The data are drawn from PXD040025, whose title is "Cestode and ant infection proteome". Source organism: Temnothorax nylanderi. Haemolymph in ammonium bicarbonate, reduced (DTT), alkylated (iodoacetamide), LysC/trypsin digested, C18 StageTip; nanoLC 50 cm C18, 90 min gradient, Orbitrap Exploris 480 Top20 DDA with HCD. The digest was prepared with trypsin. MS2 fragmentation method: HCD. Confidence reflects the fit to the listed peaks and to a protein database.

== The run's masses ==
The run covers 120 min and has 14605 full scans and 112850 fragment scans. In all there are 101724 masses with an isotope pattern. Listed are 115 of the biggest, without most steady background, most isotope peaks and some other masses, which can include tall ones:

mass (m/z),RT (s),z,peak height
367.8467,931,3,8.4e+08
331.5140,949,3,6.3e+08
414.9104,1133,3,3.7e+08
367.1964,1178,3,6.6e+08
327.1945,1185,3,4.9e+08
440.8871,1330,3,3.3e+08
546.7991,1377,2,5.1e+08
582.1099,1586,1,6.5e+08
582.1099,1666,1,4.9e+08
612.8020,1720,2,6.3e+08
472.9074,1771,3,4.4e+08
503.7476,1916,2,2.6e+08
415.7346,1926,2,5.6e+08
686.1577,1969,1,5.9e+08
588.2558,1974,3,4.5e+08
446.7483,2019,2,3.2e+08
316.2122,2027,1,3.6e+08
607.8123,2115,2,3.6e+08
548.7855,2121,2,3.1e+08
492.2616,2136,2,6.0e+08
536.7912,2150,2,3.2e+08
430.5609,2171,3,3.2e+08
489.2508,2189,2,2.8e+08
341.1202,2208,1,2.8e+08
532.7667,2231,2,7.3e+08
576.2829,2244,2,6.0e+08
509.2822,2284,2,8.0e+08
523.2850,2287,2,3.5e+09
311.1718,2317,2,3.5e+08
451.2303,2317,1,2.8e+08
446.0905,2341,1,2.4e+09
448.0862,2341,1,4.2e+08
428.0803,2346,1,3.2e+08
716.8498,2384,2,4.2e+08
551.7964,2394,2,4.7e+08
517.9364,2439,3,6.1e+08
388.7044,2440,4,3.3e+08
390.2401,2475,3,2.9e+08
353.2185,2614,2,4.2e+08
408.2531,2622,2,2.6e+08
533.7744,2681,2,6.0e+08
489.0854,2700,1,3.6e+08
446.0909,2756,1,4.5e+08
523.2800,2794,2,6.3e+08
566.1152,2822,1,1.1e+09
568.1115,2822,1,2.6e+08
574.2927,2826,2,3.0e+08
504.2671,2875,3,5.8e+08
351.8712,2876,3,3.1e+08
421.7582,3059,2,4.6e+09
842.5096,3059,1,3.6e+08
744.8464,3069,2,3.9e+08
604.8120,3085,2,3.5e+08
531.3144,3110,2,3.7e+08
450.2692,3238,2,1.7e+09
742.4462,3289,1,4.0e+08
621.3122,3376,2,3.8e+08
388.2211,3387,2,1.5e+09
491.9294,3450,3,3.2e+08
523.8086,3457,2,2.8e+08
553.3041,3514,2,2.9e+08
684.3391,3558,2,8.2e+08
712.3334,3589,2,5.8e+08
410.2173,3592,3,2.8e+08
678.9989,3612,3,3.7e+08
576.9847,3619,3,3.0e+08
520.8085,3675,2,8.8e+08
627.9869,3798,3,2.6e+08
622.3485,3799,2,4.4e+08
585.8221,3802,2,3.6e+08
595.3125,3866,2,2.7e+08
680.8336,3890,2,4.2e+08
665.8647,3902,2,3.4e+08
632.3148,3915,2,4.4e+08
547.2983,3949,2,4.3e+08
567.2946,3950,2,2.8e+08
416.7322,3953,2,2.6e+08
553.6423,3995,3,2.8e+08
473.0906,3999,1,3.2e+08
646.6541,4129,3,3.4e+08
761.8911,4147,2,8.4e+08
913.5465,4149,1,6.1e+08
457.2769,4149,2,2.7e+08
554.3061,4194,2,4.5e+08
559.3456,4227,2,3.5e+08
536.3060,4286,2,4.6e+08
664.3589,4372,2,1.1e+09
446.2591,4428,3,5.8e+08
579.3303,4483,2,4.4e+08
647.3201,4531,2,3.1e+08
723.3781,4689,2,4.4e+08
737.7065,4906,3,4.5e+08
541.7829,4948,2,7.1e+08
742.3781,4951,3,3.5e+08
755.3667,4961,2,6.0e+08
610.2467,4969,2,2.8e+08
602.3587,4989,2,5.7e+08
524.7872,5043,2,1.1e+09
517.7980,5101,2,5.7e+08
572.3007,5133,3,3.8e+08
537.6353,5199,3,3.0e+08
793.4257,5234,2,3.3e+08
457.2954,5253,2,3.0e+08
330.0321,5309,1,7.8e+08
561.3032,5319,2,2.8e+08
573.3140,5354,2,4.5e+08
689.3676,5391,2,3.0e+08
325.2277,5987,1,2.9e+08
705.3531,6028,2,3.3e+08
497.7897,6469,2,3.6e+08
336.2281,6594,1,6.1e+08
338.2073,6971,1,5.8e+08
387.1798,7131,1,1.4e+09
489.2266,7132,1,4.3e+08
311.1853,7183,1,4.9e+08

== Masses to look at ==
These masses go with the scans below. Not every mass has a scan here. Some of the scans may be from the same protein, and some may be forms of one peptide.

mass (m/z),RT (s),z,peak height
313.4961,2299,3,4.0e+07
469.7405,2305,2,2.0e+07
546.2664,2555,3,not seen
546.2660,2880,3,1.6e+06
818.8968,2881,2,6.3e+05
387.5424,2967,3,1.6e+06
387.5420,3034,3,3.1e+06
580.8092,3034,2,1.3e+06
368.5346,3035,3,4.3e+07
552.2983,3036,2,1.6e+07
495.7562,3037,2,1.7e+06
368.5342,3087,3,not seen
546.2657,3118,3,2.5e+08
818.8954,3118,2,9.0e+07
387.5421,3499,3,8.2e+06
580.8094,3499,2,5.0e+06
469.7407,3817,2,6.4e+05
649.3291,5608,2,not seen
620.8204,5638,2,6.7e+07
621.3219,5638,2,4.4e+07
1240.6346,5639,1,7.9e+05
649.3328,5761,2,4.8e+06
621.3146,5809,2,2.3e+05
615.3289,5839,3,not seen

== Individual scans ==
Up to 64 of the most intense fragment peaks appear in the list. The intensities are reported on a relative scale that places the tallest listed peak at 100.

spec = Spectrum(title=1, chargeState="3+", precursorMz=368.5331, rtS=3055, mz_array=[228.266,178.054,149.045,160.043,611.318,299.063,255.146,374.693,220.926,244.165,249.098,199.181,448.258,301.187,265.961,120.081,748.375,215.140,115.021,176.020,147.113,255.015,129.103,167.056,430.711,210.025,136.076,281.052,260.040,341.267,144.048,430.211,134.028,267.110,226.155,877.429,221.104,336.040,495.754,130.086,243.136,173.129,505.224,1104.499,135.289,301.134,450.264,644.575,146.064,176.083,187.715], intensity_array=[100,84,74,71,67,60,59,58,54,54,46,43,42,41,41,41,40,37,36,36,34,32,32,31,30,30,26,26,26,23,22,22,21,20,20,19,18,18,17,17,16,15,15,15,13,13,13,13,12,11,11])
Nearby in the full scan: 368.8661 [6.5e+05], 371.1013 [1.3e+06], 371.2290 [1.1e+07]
Plausible peptides:
#1 LIEHYFGPK - good
From: Apolipophorins (DBV15_00558, A0A4S2KSG0, Temnothorax longispinosus)
Ions assigned:
- imm F, 120.081
- y(1)-H2O, 129.103
- y(1)-NH3, 130.086
- imm Y, 136.076
- y(1), 147.113
- a(2), 199.181
- y(2)-H2O, 226.155
- y(2), 244.165
- y(3), 301.187
- y(6)++, 374.693
- y(7)-H2O++, 430.211
- b(7)++, 430.711
- y(4), 448.258
- y(8)++, 495.754
- y(5), 611.318
- y(6), 748.375
- y(7), 877.429

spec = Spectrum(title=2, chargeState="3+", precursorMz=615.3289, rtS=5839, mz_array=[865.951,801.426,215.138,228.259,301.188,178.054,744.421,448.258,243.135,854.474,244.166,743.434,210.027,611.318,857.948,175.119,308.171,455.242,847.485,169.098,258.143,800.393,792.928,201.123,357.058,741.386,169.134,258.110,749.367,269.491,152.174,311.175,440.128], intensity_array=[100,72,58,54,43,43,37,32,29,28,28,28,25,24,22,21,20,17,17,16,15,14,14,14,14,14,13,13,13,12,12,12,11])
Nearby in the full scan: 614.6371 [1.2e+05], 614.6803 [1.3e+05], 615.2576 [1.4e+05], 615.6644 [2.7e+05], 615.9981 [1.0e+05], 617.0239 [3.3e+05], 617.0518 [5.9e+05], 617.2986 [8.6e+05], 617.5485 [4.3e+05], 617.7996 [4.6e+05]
Against scan 1, the neutral mass is about 740.39 Da heavier. Shared peaks include that scan's y(2), y(3), y(4) and y(5). Moved by the same mass, divided by the ion's charge: that scan's y(8)++ to 865.951 (y(14)++ here).
Plausible peptides:
#1 IENLDRLIEHYFGPK - firm
From: Apolipophorins (DBV15_00558, A0A4S2KSG0, Temnothorax longispinosus)
Ions assigned:
- a(2), 215.138
- b(2), 243.135
- y(2), 244.166
- y(3), 301.188
- y(4), 448.258
- y(5), 611.318
- b(6), 741.386
- y(13)++, 801.426
- b(7), 854.474
- y(14)++, 865.951

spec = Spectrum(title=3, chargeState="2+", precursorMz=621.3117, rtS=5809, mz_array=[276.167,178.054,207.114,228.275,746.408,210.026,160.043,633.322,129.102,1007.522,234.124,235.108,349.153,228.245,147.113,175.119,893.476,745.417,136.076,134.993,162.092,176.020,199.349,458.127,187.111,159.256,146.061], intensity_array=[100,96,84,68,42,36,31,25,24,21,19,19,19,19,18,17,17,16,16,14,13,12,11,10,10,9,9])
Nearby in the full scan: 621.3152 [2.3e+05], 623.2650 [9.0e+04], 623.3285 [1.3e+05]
Plausible peptides:
#1 SFNFLELN[Deamidated]TR - firm
From: Apolipophorins (DBV15_00558, A0A4S2KSG0, Temnothorax longispinosus)
Ions assigned:
- y(1), 175.119
- a(2), 207.114
- b(2), 235.108
- y(2), 276.167
- b(3), 349.153
- y(5), 633.322
- y(6), 746.408
- y(7), 893.476
- y(8), 1007.522

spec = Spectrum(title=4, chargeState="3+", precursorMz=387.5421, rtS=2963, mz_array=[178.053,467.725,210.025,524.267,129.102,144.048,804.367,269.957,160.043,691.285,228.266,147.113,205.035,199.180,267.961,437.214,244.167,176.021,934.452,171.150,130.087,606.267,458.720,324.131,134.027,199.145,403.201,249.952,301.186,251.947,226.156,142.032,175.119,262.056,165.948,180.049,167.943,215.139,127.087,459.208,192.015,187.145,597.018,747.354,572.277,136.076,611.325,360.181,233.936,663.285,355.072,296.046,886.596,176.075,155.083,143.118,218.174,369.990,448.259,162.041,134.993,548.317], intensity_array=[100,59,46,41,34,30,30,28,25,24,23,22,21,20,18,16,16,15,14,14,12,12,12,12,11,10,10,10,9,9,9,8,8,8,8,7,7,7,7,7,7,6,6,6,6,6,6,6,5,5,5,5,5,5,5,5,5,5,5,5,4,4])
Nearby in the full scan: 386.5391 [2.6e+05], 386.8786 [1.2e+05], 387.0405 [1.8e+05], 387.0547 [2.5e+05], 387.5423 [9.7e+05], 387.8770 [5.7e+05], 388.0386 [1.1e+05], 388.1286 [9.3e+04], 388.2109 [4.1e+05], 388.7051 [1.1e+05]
Against scan 1, this peptide measures about 57.03 Da heavier. The peaks in common include that scan's y(1), y(2), y(3), y(4) and y(5). Shifted by that mass, divided by the ion's charge: that scan's y(6)++ to 403.201, y(7) to 934.452, y(8)++ to 524.267.
Plausible peptides:
#1 LIEH[Carbamidomethyl]YFGPK - fair
From: Apolipophorins (DBV15_00558, A0A4S2KSG0, Temnothorax longispinosus), if the peptide is right
Ions assigned:
- y(1)-H2O, 129.102
- y(1)-NH3, 130.087
- imm Y, 136.076
- y(1), 147.113
- a(2), 199.180
- y(2)-H2O, 226.156
- y(2), 244.167
- y(3), 301.186
- y(6)++, 403.201
- IEH[Carbamidomethyl] internal, 437.214
- y(4), 448.259
- y(7)-H2O++, 458.720
- y(7)-NH3++, 459.208
- y(7)++, 467.725
- y(8)++, 524.267
- y(5), 611.325
- y(7), 934.452

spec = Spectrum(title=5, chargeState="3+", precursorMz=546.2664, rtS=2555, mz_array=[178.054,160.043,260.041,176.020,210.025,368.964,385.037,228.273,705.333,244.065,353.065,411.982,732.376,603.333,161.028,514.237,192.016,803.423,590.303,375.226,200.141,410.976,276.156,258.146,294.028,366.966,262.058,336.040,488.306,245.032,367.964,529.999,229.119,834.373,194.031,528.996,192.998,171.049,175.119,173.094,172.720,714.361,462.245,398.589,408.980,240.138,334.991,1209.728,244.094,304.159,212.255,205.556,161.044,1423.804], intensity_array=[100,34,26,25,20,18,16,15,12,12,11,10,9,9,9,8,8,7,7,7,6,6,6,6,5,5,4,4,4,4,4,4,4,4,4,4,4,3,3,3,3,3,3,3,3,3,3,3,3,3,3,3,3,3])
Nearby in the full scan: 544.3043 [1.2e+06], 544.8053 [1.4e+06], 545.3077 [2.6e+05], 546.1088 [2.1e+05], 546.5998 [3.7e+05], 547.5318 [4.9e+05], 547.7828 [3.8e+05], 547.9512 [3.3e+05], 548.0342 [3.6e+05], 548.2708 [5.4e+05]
Plausible peptides:
#1 GRFTQDEAEDLVEK - firm
From: Apolipophorins (DBV15_00558, A0A4S2KSG0, Temnothorax longispinosus)
Ions assigned:
- y(2)-H2O, 258.146
- y(2), 276.156
- y(3), 375.226
- b(4), 462.245
- y(4), 488.306
- b(5), 590.303
- y(5), 603.333
- b(6), 705.333
- y(6)-H2O, 714.361
- y(6), 732.376
- y(7), 803.423
- b(7), 834.373

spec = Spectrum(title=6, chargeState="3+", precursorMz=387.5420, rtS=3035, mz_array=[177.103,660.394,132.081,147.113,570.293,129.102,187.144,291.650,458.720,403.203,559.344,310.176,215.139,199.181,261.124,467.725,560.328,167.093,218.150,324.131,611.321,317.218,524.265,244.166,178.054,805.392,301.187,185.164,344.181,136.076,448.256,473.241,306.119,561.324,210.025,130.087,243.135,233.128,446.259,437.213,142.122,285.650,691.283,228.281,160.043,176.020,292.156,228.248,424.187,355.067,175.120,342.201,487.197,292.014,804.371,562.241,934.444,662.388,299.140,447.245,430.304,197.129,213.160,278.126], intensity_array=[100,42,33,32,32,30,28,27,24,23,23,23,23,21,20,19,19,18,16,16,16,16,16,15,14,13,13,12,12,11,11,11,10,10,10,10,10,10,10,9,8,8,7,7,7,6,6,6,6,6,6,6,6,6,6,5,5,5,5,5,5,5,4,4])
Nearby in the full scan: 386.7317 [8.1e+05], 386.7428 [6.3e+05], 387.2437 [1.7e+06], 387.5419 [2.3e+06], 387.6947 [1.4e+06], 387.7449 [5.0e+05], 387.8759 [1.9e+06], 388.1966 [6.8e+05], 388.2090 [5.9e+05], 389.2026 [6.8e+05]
Compared with scan 1, this peptide measures about 57.03 Da heavier. Shared peaks include that scan's y(1), y(2), y(3), y(4) and y(5). Shifted by that mass, divided by the ion's charge: that scan's y(6) to 805.392, y(6)++ to 403.203, y(7) to 934.444, y(8)++ to 524.265.
Plausible peptides:
#1 LIEH[Carbamidomethyl]YFGPK - good
From: Apolipophorins (DBV15_00558, A0A4S2KSG0, Temnothorax longispinosus)
Ions assigned:
- y(1)-H2O, 129.102
- y(1)-NH3, 130.087
- imm Y, 136.076
- y(1), 147.113
- a(2), 199.181
- y(2), 244.166
- y(3), 301.187
- y(6)++, 403.203
- IEH[Carbamidomethyl] internal, 437.213
- y(4), 448.256
- y(7)-H2O++, 458.720
- y(7)++, 467.725
- EH[Carbamidomethyl]Y internal, 487.197
- y(8)++, 524.265
- H[Carbamidomethyl]YFG internal, 562.241
- y(5), 611.321
- y(6), 805.392
- y(7), 934.444

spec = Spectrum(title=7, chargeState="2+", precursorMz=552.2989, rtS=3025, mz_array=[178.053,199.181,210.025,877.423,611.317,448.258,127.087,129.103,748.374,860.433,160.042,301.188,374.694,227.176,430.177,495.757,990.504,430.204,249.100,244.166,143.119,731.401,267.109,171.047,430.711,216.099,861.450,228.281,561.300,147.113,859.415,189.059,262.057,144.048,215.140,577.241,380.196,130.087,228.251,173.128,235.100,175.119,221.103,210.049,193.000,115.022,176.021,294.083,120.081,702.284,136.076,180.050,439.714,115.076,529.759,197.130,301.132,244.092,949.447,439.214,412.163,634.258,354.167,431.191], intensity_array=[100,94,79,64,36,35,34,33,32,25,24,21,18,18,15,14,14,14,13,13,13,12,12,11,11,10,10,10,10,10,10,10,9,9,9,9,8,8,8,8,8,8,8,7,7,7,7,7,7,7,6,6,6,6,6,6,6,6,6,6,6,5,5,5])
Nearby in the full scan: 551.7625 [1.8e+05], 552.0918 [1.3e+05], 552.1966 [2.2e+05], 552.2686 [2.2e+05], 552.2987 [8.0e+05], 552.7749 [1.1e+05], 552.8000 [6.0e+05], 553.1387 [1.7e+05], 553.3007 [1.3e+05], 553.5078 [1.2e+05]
Same neutral mass as scan 1, in a different charge state and at about the same time. Recurring here: that scan's y(2), y(3), y(4), y(5), y(6), y(6)++, y(7) and y(8)++.
Plausible peptides:
#1 LIEHYFGPK - firm
From: Apolipophorins (DBV15_00558, A0A4S2KSG0, Temnothorax longispinosus)
Ions assigned:
- imm F, 120.081
- y(1)-H2O, 129.103
- y(1)-NH3, 130.087
- imm Y, 136.076
- y(1), 147.113
- a(2), 199.181
- b(2), 227.176
- y(2), 244.166
- EH-H2O internal, 249.100
- EH internal, 267.109
- HY internal, 301.132
- y(3), 301.188
- y(6)++, 374.694
- IEH internal, 380.196
- y(7)++, 439.214
- y(7)++ M+1, 439.714
- y(4), 448.258
- y(8)++, 495.757
- EHYF internal, 577.241
- y(5), 611.317
- y(6), 748.374
- y(7)-H2O, 859.415
- b(7), 860.433
- y(7), 877.423
- y(8), 990.504

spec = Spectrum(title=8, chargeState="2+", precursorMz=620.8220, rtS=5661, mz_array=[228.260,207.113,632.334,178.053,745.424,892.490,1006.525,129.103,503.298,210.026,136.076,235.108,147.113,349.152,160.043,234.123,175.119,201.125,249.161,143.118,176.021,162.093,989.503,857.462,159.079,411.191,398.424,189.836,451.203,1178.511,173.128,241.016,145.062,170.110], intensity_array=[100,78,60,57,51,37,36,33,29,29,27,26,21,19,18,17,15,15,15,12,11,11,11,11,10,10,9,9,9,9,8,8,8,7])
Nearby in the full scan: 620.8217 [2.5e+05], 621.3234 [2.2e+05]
Relative to scan 3, this peptide measures about 0.98 Da lighter. Shared peaks include scan 3's b(2), b(3) and y(1). Shifted by that mass: scan 3's y(5) to 632.334, y(6) to 745.424, y(7) to 892.490, y(8) to 1006.525.
Plausible peptides:
#1 SFNFLELNTR - firm
From: Apolipophorins (DBV15_00558, A0A4S2KSG0, Temnothorax longispinosus)
Ions assigned:
- y(1), 175.119
- a(2), 207.113
- b(2), 235.108
- b(3), 349.152
- y(4), 503.298
- y(5), 632.334
- y(6), 745.424
- y(7), 892.490
- y(8)-NH3, 989.503
- y(8), 1006.525

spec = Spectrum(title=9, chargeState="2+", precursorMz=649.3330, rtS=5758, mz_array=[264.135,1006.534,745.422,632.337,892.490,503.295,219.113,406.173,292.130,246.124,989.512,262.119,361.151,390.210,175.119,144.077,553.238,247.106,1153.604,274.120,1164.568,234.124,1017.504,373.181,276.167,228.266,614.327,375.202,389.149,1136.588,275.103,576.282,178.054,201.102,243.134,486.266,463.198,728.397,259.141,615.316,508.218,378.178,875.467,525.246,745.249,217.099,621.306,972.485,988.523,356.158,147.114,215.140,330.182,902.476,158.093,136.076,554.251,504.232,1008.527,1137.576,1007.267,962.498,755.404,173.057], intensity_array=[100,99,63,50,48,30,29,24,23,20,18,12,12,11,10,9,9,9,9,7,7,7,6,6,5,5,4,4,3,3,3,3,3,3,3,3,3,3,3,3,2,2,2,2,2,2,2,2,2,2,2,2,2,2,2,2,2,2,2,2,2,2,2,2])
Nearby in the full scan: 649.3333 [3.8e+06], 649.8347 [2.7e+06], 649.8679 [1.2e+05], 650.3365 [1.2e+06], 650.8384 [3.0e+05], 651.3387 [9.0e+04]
Relative to scan 8, this peptide measures about 57.02 Da heavier. The peaks in common include that scan's y(1), y(4), y(5), y(6), y(7) and y(8). Shifted by that mass: scan 8's b(2) to 292.130, b(3) to 406.173.
Plausible peptides:
#1 [Carbamidomethyl]-SFNFLELNTR - good
From: Apolipophorins (DBV15_00558, A0A4S2KSG0, Temnothorax longispinosus)
Ions assigned:
- y(1)-NH3, 158.093
- y(1), 175.119
- LE-CO internal, 215.140
- FN-CO internal, 234.124
- LE internal, 243.134
- y(2)-NH3, 259.141
- FN internal, 262.119
- a(2), 264.135
- b(2)-H2O, 274.120
- y(2), 276.167
- b(2), 292.130
- y(3)-NH3, 373.181
- NFL internal, 375.202
- a(3), 378.178
- b(3)-NH3, 389.149
- y(3), 390.210
- b(3), 406.173
- y(4)-NH3, 486.266
- y(4), 503.295
- a(4), 525.246
- b(4), 553.238
- y(5)-H2O, 614.327
- y(5)-NH3, 615.316
- y(5), 632.337
- y(6)-NH3, 728.397
- y(6), 745.422
- y(7)-NH3, 875.467
- y(7), 892.490
- y(8)-H2O, 988.523
- y(8)-NH3, 989.512
- y(8), 1006.534
- y(9), 1153.604

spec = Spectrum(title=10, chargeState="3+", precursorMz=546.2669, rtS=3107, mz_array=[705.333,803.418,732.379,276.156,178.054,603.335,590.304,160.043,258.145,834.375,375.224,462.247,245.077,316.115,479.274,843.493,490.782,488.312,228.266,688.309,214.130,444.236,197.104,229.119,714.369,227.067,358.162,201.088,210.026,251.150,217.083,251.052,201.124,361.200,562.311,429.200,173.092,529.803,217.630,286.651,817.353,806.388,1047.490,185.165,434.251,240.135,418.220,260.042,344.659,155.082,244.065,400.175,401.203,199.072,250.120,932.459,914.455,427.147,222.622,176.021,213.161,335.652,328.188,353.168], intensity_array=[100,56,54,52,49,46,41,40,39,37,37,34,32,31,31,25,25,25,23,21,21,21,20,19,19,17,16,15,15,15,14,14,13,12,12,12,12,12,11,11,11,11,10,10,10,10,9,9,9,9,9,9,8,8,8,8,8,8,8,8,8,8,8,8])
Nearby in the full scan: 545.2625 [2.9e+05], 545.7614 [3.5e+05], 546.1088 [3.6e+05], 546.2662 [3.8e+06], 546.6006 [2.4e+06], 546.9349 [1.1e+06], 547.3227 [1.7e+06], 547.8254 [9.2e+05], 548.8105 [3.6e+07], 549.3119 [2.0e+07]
The same precursor as scan 5, but 9 min later. The peaks in common include that scan's b(6), b(7), y(2), y(3), y(4), y(5), y(6) and y(7).
Plausible peptides:
#1 GRFTQDEAEDLVEK - firm
From: Apolipophorins (DBV15_00558, A0A4S2KSG0, Temnothorax longispinosus)
Ions assigned:
- EA-CO internal, 173.092
- LV-CO internal, 185.165
- b(2)-NH3, 197.104
- EA internal, 201.088
- DL-CO internal, 201.124
- LV internal, 213.161
- b(2), 214.130
- DE-CO internal, 217.083
- b(4)-H2O++, 222.622
- DE-H2O internal, 227.067
- DL internal, 229.119
- DE internal, 245.077
- y(2)-H2O, 258.145
- y(2), 276.156
- b(5)-H2O++, 286.651
- DEA internal, 316.115
- DLV internal, 328.188
- b(6)-NH3++, 344.659
- b(6)++, 353.168
- EDL internal, 358.162
- b(3), 361.200
- y(3), 375.224
- AEDL internal, 429.200
- a(4), 434.251
- b(4)-H2O, 444.236
- b(4), 462.247
- y(4), 488.312
- a(5), 562.311
- b(5), 590.304
- y(5), 603.335
- b(6)-NH3, 688.309
- b(6), 705.333
- y(6)-H2O, 714.369
- y(6), 732.379
- y(7), 803.418
- b(7)-NH3, 817.353
- b(7), 834.375
- y(8)-H2O, 914.455
- y(8), 932.459
- y(9), 1047.490

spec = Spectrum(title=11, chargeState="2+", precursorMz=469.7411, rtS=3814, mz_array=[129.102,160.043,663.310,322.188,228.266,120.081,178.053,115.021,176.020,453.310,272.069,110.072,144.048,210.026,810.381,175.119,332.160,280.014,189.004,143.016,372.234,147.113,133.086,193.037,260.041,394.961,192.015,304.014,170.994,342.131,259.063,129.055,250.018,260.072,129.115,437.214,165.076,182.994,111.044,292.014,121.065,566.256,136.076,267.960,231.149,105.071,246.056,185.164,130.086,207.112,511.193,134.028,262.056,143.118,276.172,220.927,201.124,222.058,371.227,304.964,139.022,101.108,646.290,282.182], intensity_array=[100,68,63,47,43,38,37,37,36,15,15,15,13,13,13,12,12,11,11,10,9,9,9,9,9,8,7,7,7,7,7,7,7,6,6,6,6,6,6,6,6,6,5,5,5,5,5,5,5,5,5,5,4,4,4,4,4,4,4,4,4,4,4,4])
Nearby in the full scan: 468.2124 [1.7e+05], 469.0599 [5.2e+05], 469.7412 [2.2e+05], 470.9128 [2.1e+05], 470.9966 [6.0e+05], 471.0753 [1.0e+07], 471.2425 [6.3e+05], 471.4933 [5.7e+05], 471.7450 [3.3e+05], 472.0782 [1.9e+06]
Plausible peptides:
#1 KFPEDFR - firm
From: Apolipophorins (DBV15_00558, A0A4S2KSG0, Temnothorax longispinosus)
Ions assigned:
- a(1), 101.108
- imm F, 120.081
- imm R, 129.115
- y(1), 175.119
- b(2), 276.172
- y(2), 322.188
- y(5)++, 332.160
- PED internal, 342.131
- y(3), 437.214
- y(4), 566.256
- y(5)-NH3, 646.290
- y(5), 663.310
- y(6), 810.381

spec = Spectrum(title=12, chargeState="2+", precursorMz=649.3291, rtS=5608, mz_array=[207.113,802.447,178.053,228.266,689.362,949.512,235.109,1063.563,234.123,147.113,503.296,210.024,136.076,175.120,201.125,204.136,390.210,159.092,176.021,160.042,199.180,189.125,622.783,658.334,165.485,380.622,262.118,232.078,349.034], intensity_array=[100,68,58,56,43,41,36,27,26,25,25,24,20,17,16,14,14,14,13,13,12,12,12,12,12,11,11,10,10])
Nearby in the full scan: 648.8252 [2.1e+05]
The same precursor as scan 9, but 3 min earlier. A modification may sit on another residue here, which would move the fragments between the two sites. The peaks in common include scan 9's y(1), y(3) and y(4).
Plausible peptides:
#1 SFNFLE[Carbamidomethyl]LNTR - good
From: Apolipophorins (DBV15_00558, A0A4S2KSG0, Temnothorax longispinosus)
Ions assigned:
- y(1), 175.120
- a(2), 207.113
- FN-CO internal, 234.123
- b(2), 235.109
- FN internal, 262.118
- y(3), 390.210
- y(4), 503.296
- y(5), 689.362
- y(6), 802.447
- y(7), 949.512
- y(8), 1063.563

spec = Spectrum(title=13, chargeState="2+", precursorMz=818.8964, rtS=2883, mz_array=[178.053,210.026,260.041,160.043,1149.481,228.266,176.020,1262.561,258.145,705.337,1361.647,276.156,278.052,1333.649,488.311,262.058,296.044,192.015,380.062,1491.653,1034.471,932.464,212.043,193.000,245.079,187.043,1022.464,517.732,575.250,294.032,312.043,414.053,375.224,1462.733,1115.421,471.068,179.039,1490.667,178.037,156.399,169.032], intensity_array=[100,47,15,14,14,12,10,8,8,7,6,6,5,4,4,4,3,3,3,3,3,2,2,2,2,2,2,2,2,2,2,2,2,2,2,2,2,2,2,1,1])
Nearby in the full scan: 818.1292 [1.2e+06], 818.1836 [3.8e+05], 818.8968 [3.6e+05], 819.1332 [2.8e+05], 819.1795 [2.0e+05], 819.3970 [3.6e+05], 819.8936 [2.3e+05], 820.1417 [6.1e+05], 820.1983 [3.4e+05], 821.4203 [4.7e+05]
The same neutral mass as scan 10, at another charge, but 4 min earlier. The peaks in common include that scan's b(6), y(2), y(3), y(4) and y(8).
Plausible peptides:
#1 GRFTQDEAEDLVEK - good
From: Apolipophorins (DBV15_00558, A0A4S2KSG0, Temnothorax longispinosus)
Ions assigned:
- y(2)-H2O, 258.145
- y(2), 276.156
- y(3), 375.224
- y(4), 488.311
- b(9)++, 517.732
- b(10)++, 575.250
- b(6), 705.337
- y(8), 932.464
- b(9), 1034.471
- b(10), 1149.481
- b(11), 1262.561
- a(12), 1333.649
- b(12), 1361.647
- b(13), 1490.667

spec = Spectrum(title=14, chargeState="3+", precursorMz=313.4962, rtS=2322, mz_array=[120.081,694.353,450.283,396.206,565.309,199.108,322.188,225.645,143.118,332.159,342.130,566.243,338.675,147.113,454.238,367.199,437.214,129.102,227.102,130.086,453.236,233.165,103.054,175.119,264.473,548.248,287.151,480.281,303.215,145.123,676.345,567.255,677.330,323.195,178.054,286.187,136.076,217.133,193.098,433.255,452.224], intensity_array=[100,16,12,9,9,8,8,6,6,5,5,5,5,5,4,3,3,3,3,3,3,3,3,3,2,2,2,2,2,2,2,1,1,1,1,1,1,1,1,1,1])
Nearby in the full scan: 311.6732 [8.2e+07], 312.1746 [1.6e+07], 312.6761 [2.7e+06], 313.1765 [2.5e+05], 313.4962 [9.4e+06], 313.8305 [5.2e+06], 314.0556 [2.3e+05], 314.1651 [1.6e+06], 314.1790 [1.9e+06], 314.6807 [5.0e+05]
Plausible peptides:
#1 FPEDFRK - firm
From: Apolipophorins (DBV15_00558, A0A4S2KSG0, Temnothorax longispinosus)
Ions assigned:
- imm F, 120.081
- y(1)-H2O, 129.102
- y(1)-NH3, 130.086
- y(1), 147.113
- PE-CO internal, 199.108
- a(2), 217.133
- y(3)++, 225.645
- PE internal, 227.102
- y(6)+++, 264.473
- y(2)-NH3, 286.187
- y(2), 303.215
- y(5)-H2O++, 338.675
- PED internal, 342.130
- y(6)++, 396.206
- y(3)-NH3, 433.255
- y(3), 450.283
- EDFR internal, 548.248
- y(4), 565.309
- y(5)-H2O, 676.345
- y(5)-NH3, 677.330
- y(5), 694.353

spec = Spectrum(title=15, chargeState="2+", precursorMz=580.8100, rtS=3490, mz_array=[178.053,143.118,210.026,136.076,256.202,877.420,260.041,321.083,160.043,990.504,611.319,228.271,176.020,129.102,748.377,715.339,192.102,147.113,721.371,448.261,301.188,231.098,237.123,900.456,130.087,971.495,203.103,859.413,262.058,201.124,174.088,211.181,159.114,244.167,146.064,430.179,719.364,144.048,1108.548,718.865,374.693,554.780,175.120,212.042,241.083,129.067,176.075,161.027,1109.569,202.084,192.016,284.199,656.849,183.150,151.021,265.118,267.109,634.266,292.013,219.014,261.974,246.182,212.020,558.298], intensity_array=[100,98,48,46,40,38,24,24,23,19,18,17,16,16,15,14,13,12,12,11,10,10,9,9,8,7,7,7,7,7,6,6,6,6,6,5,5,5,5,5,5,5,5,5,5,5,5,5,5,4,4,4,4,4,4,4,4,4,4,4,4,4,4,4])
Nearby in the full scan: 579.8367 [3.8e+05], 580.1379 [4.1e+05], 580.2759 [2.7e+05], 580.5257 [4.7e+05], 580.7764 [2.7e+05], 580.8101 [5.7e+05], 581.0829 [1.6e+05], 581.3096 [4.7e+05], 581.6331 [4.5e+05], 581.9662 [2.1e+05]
Same neutral mass as scan 6, at another charge, but 8 min later. A modification may sit on another residue here, which would move the fragments between the two sites. The peaks in common include scan 6's y(1), y(2), y(3), y(4) and y(5).
Plausible peptides:
#1 [Carbamidomethyl]-LIEHYFGPK - good
From: Apolipophorins (DBV15_00558, A0A4S2KSG0, Temnothorax longispinosus)
Ions assigned:
- y(1)-H2O, 129.102
- y(1)-NH3, 130.087
- imm Y, 136.076
- a(1), 143.118
- y(1), 147.113
- y(2), 244.167
- a(2), 256.202
- b(2), 284.199
- y(3), 301.188
- y(6)++, 374.693
- y(4), 448.261
- y(5), 611.319
- y(6), 748.377
- y(7)-H2O, 859.413
- y(7), 877.420
- y(8), 990.504

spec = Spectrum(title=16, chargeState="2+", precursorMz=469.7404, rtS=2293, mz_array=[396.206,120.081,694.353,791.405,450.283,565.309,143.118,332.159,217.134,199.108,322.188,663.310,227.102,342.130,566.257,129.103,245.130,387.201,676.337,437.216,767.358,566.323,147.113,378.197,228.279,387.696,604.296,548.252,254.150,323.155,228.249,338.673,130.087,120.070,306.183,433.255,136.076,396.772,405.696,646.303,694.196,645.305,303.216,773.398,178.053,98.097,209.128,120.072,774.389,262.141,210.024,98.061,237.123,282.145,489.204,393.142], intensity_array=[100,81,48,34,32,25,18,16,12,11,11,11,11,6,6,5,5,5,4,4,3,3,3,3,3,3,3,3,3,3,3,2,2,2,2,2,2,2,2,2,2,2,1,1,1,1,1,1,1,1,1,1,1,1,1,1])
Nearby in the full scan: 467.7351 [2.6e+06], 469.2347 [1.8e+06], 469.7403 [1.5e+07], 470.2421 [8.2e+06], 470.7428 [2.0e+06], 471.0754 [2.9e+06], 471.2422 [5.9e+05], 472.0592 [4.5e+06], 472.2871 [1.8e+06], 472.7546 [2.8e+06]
Same neutral mass as scan 14, in a different charge state and at about the same time. Shared peaks include scan 14's y(1), y(2), y(3), y(4), y(5) and y(6)++.
Plausible peptides:
#1 FPEDFRK - firm
From: Apolipophorins (DBV15_00558, A0A4S2KSG0, Temnothorax longispinosus)
Ions assigned:
- imm F, 120.081
- y(1)-H2O, 129.103
- y(1)-NH3, 130.087
- y(1), 147.113
- PE-CO internal, 199.108
- a(2), 217.134
- PE internal, 227.102
- b(2), 245.130
- y(2), 303.216
- y(5)-H2O++, 338.673
- PED internal, 342.130
- y(6)-H2O++, 387.201
- y(6)-NH3++, 387.696
- y(6)++, 396.206
- y(3)-NH3, 433.255
- y(3), 450.283
- b(4), 489.204
- y(4), 565.309
- PEDFR internal, 645.305
- y(5)-H2O, 676.337
- y(5), 694.353
- y(6)-H2O, 773.398
- y(6), 791.405

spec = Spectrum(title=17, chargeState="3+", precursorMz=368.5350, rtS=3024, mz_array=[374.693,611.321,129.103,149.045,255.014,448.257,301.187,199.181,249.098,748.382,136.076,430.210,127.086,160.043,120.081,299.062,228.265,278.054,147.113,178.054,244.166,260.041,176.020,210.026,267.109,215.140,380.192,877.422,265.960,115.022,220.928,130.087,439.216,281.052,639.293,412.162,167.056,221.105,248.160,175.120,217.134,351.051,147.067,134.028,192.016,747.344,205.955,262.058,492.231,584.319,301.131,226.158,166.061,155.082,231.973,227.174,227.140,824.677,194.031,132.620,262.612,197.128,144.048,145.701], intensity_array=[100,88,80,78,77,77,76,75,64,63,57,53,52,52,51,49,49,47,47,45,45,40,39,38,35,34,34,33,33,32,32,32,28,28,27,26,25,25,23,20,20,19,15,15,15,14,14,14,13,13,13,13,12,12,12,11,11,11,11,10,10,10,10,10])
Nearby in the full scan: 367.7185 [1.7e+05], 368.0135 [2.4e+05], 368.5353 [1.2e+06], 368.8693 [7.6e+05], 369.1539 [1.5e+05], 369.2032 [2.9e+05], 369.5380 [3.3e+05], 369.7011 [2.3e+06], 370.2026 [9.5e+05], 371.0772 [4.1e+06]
The same neutral mass as scan 7, at another charge and at about the same time. Recurring here: scan 7's y(2), y(3), y(4), y(5), y(6), y(6)++, y(7) and y(7)++.
Plausible peptides:
#1 LIEHYFGPK - firm
From: Apolipophorins (DBV15_00558, A0A4S2KSG0, Temnothorax longispinosus)
Ions assigned:
- imm F, 120.081
- y(1)-H2O, 129.103
- y(1)-NH3, 130.087
- imm Y, 136.076
- y(1), 147.113
- a(2), 199.181
- y(2)-H2O, 226.158
- y(2)-NH3, 227.140
- b(2), 227.174
- y(2), 244.166
- y(3), 301.187
- y(6)++, 374.693
- IEH internal, 380.192
- y(7)-H2O++, 430.210
- y(7)++, 439.216
- y(4), 448.257
- y(5), 611.321
- y(6), 748.382
- y(7), 877.422

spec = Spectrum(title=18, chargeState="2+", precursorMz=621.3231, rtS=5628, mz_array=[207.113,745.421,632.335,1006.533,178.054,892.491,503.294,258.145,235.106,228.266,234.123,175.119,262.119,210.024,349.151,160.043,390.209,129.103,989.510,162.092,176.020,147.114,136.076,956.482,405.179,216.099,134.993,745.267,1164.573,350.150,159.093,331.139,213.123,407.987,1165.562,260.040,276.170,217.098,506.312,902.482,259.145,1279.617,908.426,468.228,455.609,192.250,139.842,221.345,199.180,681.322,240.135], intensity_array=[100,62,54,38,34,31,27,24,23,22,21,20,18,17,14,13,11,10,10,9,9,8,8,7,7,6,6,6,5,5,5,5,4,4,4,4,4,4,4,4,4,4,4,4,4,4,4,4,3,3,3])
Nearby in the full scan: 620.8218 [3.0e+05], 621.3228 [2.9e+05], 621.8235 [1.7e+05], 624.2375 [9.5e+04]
Plausible peptides:
#1 SFNFLELNTR at M+1 - firm
From: Apolipophorins (DBV15_00558, A0A4S2KSG0, Temnothorax longispinosus)
Ions assigned:
- y(1), 175.119
- a(2), 207.113
- NT internal, 216.099
- b(2)-H2O, 217.098
- FN-CO internal, 234.123
- b(2), 235.106
- FN internal, 262.119
- y(2), 276.170
- b(3)-H2O, 331.139
- b(3), 349.151
- y(3), 390.209
- y(4), 503.294
- y(5), 632.335
- y(6), 745.421
- y(7), 892.491
- y(8)-NH3, 989.510
- y(8), 1006.533

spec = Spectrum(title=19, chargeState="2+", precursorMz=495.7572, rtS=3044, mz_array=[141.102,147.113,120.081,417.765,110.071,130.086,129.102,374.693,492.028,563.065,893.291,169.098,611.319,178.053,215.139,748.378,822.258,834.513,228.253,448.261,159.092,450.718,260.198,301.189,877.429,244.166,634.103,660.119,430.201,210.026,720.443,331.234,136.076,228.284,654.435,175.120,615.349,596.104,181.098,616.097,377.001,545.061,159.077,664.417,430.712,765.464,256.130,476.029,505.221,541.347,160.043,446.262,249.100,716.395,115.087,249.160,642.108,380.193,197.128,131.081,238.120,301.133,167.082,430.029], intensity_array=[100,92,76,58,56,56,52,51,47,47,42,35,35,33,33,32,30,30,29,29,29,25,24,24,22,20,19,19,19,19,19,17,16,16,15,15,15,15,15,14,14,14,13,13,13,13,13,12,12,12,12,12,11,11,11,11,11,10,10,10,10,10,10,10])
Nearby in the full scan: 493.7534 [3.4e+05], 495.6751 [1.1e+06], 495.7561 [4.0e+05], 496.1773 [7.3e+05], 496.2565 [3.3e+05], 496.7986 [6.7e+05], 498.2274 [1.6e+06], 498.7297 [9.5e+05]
Against scan 1, the neutral mass is about 113.08 Da lighter. Shared peaks include that scan's y(1), y(2), y(3), y(4), y(5), y(6), y(6)++ and y(7).
Plausible peptides:
#1 IEHYFGPK - firm
From: Apolipophorins (DBV15_00558, A0A4S2KSG0, Temnothorax longispinosus)
Ions assigned:
- imm H, 110.071
- imm F, 120.081
- y(1)-H2O, 129.102
- y(1)-NH3, 130.086
- imm Y, 136.076
- y(1), 147.113
- a(2), 215.139
- y(2), 244.166
- y(3), 301.189
- y(6)++, 374.693
- b(3), 380.193
- y(4), 448.261
- HYFG internal, 505.221
- y(5), 611.319
- y(6), 748.378
- y(7), 877.429

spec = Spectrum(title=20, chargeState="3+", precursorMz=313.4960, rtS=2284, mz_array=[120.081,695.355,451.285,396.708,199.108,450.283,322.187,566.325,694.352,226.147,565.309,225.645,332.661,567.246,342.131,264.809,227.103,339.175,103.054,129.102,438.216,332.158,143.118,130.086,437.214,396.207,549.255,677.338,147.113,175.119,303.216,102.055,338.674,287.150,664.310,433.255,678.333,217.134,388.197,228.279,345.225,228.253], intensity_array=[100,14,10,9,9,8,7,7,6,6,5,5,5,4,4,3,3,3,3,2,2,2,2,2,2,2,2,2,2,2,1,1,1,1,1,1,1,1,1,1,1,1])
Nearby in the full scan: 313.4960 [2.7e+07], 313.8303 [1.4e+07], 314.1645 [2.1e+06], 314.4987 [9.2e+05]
The same neutral mass as scan 16, at another charge and at about the same time. Shared peaks include that scan's y(1), y(2), y(3), y(4), y(5) and y(6)++.
Plausible peptides:
#1 FPEDFRK - firm
From: Apolipophorins (DBV15_00558, A0A4S2KSG0, Temnothorax longispinosus)
Ions assigned:
- imm E, 102.055
- imm F, 120.081
- y(1)-H2O, 129.102
- y(1)-NH3, 130.086
- y(1), 147.113
- PE-CO internal, 199.108
- a(2), 217.134
- y(3)++, 225.645
- PE internal, 227.103
- y(2), 303.216
- y(5)-H2O++, 338.674
- PED internal, 342.131
- y(6)++, 396.207
- y(3)-NH3, 433.255
- y(3), 450.283
- y(4), 565.309
- y(5), 694.352

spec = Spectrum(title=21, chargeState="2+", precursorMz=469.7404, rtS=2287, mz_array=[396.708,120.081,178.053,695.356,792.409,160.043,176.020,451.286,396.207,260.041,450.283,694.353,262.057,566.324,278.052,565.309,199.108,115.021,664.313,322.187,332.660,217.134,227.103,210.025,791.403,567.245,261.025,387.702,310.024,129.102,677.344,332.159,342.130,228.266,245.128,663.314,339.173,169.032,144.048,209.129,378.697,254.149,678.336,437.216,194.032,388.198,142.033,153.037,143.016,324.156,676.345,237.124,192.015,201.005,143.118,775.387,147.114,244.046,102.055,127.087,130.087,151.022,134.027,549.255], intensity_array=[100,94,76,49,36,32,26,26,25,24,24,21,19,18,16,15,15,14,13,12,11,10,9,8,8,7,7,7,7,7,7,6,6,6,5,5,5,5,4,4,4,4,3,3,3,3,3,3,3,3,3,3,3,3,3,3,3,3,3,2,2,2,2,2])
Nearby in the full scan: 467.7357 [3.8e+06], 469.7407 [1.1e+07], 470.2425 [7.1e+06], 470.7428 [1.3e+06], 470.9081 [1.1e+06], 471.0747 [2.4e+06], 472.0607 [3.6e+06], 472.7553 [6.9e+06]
The same precursor as scan 16 and at about the same time. Recurring here: that scan's b(2), y(1), y(3), y(4), y(5), y(6) and y(6)++.
Plausible peptides:
#1 FPEDFRK - firm
From: Apolipophorins (DBV15_00558, A0A4S2KSG0, Temnothorax longispinosus)
Ions assigned:
- imm E, 102.055
- imm F, 120.081
- y(1)-H2O, 129.102
- y(1)-NH3, 130.087
- y(1), 147.114
- a(2), 217.134
- b(2), 245.128
- PED internal, 342.130
- y(6)++, 396.207
- y(3), 450.283
- y(4), 565.309
- y(5)-H2O, 676.345
- y(5), 694.353
- y(6), 791.403

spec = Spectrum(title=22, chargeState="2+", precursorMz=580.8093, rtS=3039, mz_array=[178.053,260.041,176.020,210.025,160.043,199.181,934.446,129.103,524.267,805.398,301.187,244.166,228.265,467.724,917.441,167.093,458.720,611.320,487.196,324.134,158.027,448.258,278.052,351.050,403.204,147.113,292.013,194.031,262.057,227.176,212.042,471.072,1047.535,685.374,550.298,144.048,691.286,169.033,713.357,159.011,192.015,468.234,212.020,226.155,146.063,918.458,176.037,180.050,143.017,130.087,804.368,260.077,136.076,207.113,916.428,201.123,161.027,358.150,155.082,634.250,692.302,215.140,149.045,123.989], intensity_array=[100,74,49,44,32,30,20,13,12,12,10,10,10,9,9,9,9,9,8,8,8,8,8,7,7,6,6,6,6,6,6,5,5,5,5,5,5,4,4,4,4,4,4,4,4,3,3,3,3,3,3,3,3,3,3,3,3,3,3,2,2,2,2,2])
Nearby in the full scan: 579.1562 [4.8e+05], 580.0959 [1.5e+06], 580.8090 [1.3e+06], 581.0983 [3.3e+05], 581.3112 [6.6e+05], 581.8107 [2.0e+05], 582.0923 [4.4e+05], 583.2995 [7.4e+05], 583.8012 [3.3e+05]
The same neutral mass as scan 6, at another charge and at about the same time. The peaks in common include scan 6's y(3), y(4), y(5), y(6), y(6)++, y(7), y(7)++ and y(8)++.
Plausible peptides:
#1 LIEH[Carbamidomethyl]YFGPK - fair
From: Apolipophorins (DBV15_00558, A0A4S2KSG0, Temnothorax longispinosus), if the peptide is right
Ions assigned:
- y(1)-H2O, 129.103
- y(1)-NH3, 130.087
- imm Y, 136.076
- y(1), 147.113
- a(2), 199.181
- y(2)-H2O, 226.155
- b(2), 227.176
- y(2), 244.166
- y(3), 301.187
- y(6)++, 403.204
- y(4), 448.258
- y(7)-H2O++, 458.720
- y(7)++, 467.724
- EH[Carbamidomethyl]Y internal, 487.196
- y(8)++, 524.267
- b(4), 550.298
- y(5), 611.320
- b(5), 713.357
- y(6), 805.398
- y(7)-H2O, 916.428
- y(7), 934.446
- y(8), 1047.535

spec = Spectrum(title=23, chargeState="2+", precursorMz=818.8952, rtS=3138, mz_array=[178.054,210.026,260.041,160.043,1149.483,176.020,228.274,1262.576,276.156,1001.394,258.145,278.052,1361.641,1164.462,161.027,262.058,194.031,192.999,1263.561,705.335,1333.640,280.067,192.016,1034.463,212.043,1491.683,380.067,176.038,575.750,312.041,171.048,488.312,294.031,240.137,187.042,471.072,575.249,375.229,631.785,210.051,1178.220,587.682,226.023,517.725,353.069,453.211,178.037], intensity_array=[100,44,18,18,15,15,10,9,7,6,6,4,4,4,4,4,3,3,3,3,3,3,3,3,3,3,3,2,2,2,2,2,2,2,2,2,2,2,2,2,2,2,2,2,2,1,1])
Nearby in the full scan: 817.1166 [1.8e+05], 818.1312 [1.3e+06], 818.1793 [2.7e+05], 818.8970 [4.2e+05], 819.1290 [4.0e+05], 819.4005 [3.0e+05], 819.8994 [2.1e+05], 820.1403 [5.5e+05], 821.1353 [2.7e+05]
Same neutral mass as scan 5, at another charge, but 10 min later. The peaks in common include that scan's b(6), y(2), y(3) and y(4).
Plausible peptides:
#1 GRFTQDEAEDLVEK - good
From: Apolipophorins (DBV15_00558, A0A4S2KSG0, Temnothorax longispinosus)
Ions assigned:
- y(2)-H2O, 258.145
- y(2), 276.156
- y(3), 375.229
- b(8)++, 453.211
- y(4), 488.312
- b(9)++, 517.725
- b(10)++, 575.249
- b(10)++ M+1, 575.750
- b(11)++, 631.785
- b(6), 705.335
- b(9), 1034.463
- b(10), 1149.483
- b(11), 1262.576
- a(12), 1333.640
- b(12), 1361.641

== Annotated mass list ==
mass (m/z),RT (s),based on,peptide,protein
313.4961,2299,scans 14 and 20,FPEDFRK,Apolipophorins (A0A4S2KSG0)
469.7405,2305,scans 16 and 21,FPEDFRK,Apolipophorins (A0A4S2KSG0)
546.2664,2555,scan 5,GRFTQDEAEDLVEK,Apolipophorins (A0A4S2KSG0)
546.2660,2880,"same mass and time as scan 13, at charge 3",GRFTQDEAEDLVEK,Apolipophorins (A0A4S2KSG0)
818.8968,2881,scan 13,GRFTQDEAEDLVEK,Apolipophorins (A0A4S2KSG0)
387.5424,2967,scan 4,LIEH[Carbamidomethyl]YFGPK (uncertain),"Apolipophorins (A0A4S2KSG0), if the peptide is right"
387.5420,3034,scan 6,LIEH[Carbamidomethyl]YFGPK,Apolipophorins (A0A4S2KSG0)
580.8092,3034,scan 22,LIEH[Carbamidomethyl]YFGPK (uncertain),"Apolipophorins (A0A4S2KSG0), if the peptide is right"
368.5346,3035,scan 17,LIEHYFGPK,Apolipophorins (A0A4S2KSG0)
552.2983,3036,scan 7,LIEHYFGPK,Apolipophorins (A0A4S2KSG0)
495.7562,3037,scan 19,IEHYFGPK,Apolipophorins (A0A4S2KSG0)
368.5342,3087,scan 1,LIEHYFGPK,Apolipophorins (A0A4S2KSG0)
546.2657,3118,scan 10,GRFTQDEAEDLVEK,Apolipophorins (A0A4S2KSG0)
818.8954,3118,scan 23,GRFTQDEAEDLVEK,Apolipophorins (A0A4S2KSG0)
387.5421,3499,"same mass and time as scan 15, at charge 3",[Carbamidomethyl]-LIEHYFGPK,Apolipophorins (A0A4S2KSG0)
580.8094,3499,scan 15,[Carbamidomethyl]-LIEHYFGPK,Apolipophorins (A0A4S2KSG0)
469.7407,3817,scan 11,KFPEDFR,Apolipophorins (A0A4S2KSG0)
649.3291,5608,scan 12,SFNFLE[Carbamidomethyl]LNTR,Apolipophorins (A0A4S2KSG0)
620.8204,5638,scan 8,SFNFLELNTR,Apolipophorins (A0A4S2KSG0)
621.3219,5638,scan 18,SFNFLELNTR at M+1,Apolipophorins (A0A4S2KSG0)
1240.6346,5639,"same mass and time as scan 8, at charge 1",SFNFLELNTR,Apolipophorins (A0A4S2KSG0)
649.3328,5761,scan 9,[Carbamidomethyl]-SFNFLELNTR,Apolipophorins (A0A4S2KSG0)
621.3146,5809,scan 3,SFNFLELN[Deamidated]TR,Apolipophorins (A0A4S2KSG0)
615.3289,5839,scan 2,IENLDRLIEHYFGPK,Apolipophorins (A0A4S2KSG0)

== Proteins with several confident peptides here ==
- Scans 1, 2, 3, 5, 6, 7, 8, 9, 10, 11, 12, 13, 14, 15, 16, 17, 18, 19, 20, 21 and 23: 7 peptides of Apolipophorins (DBV15_00558, A0A4S2KSG0, Temnothorax longispinosus). These scans cover residues 652-659 and 707-745 of its 3437 residues. Scans 4 and 22 may belong here too.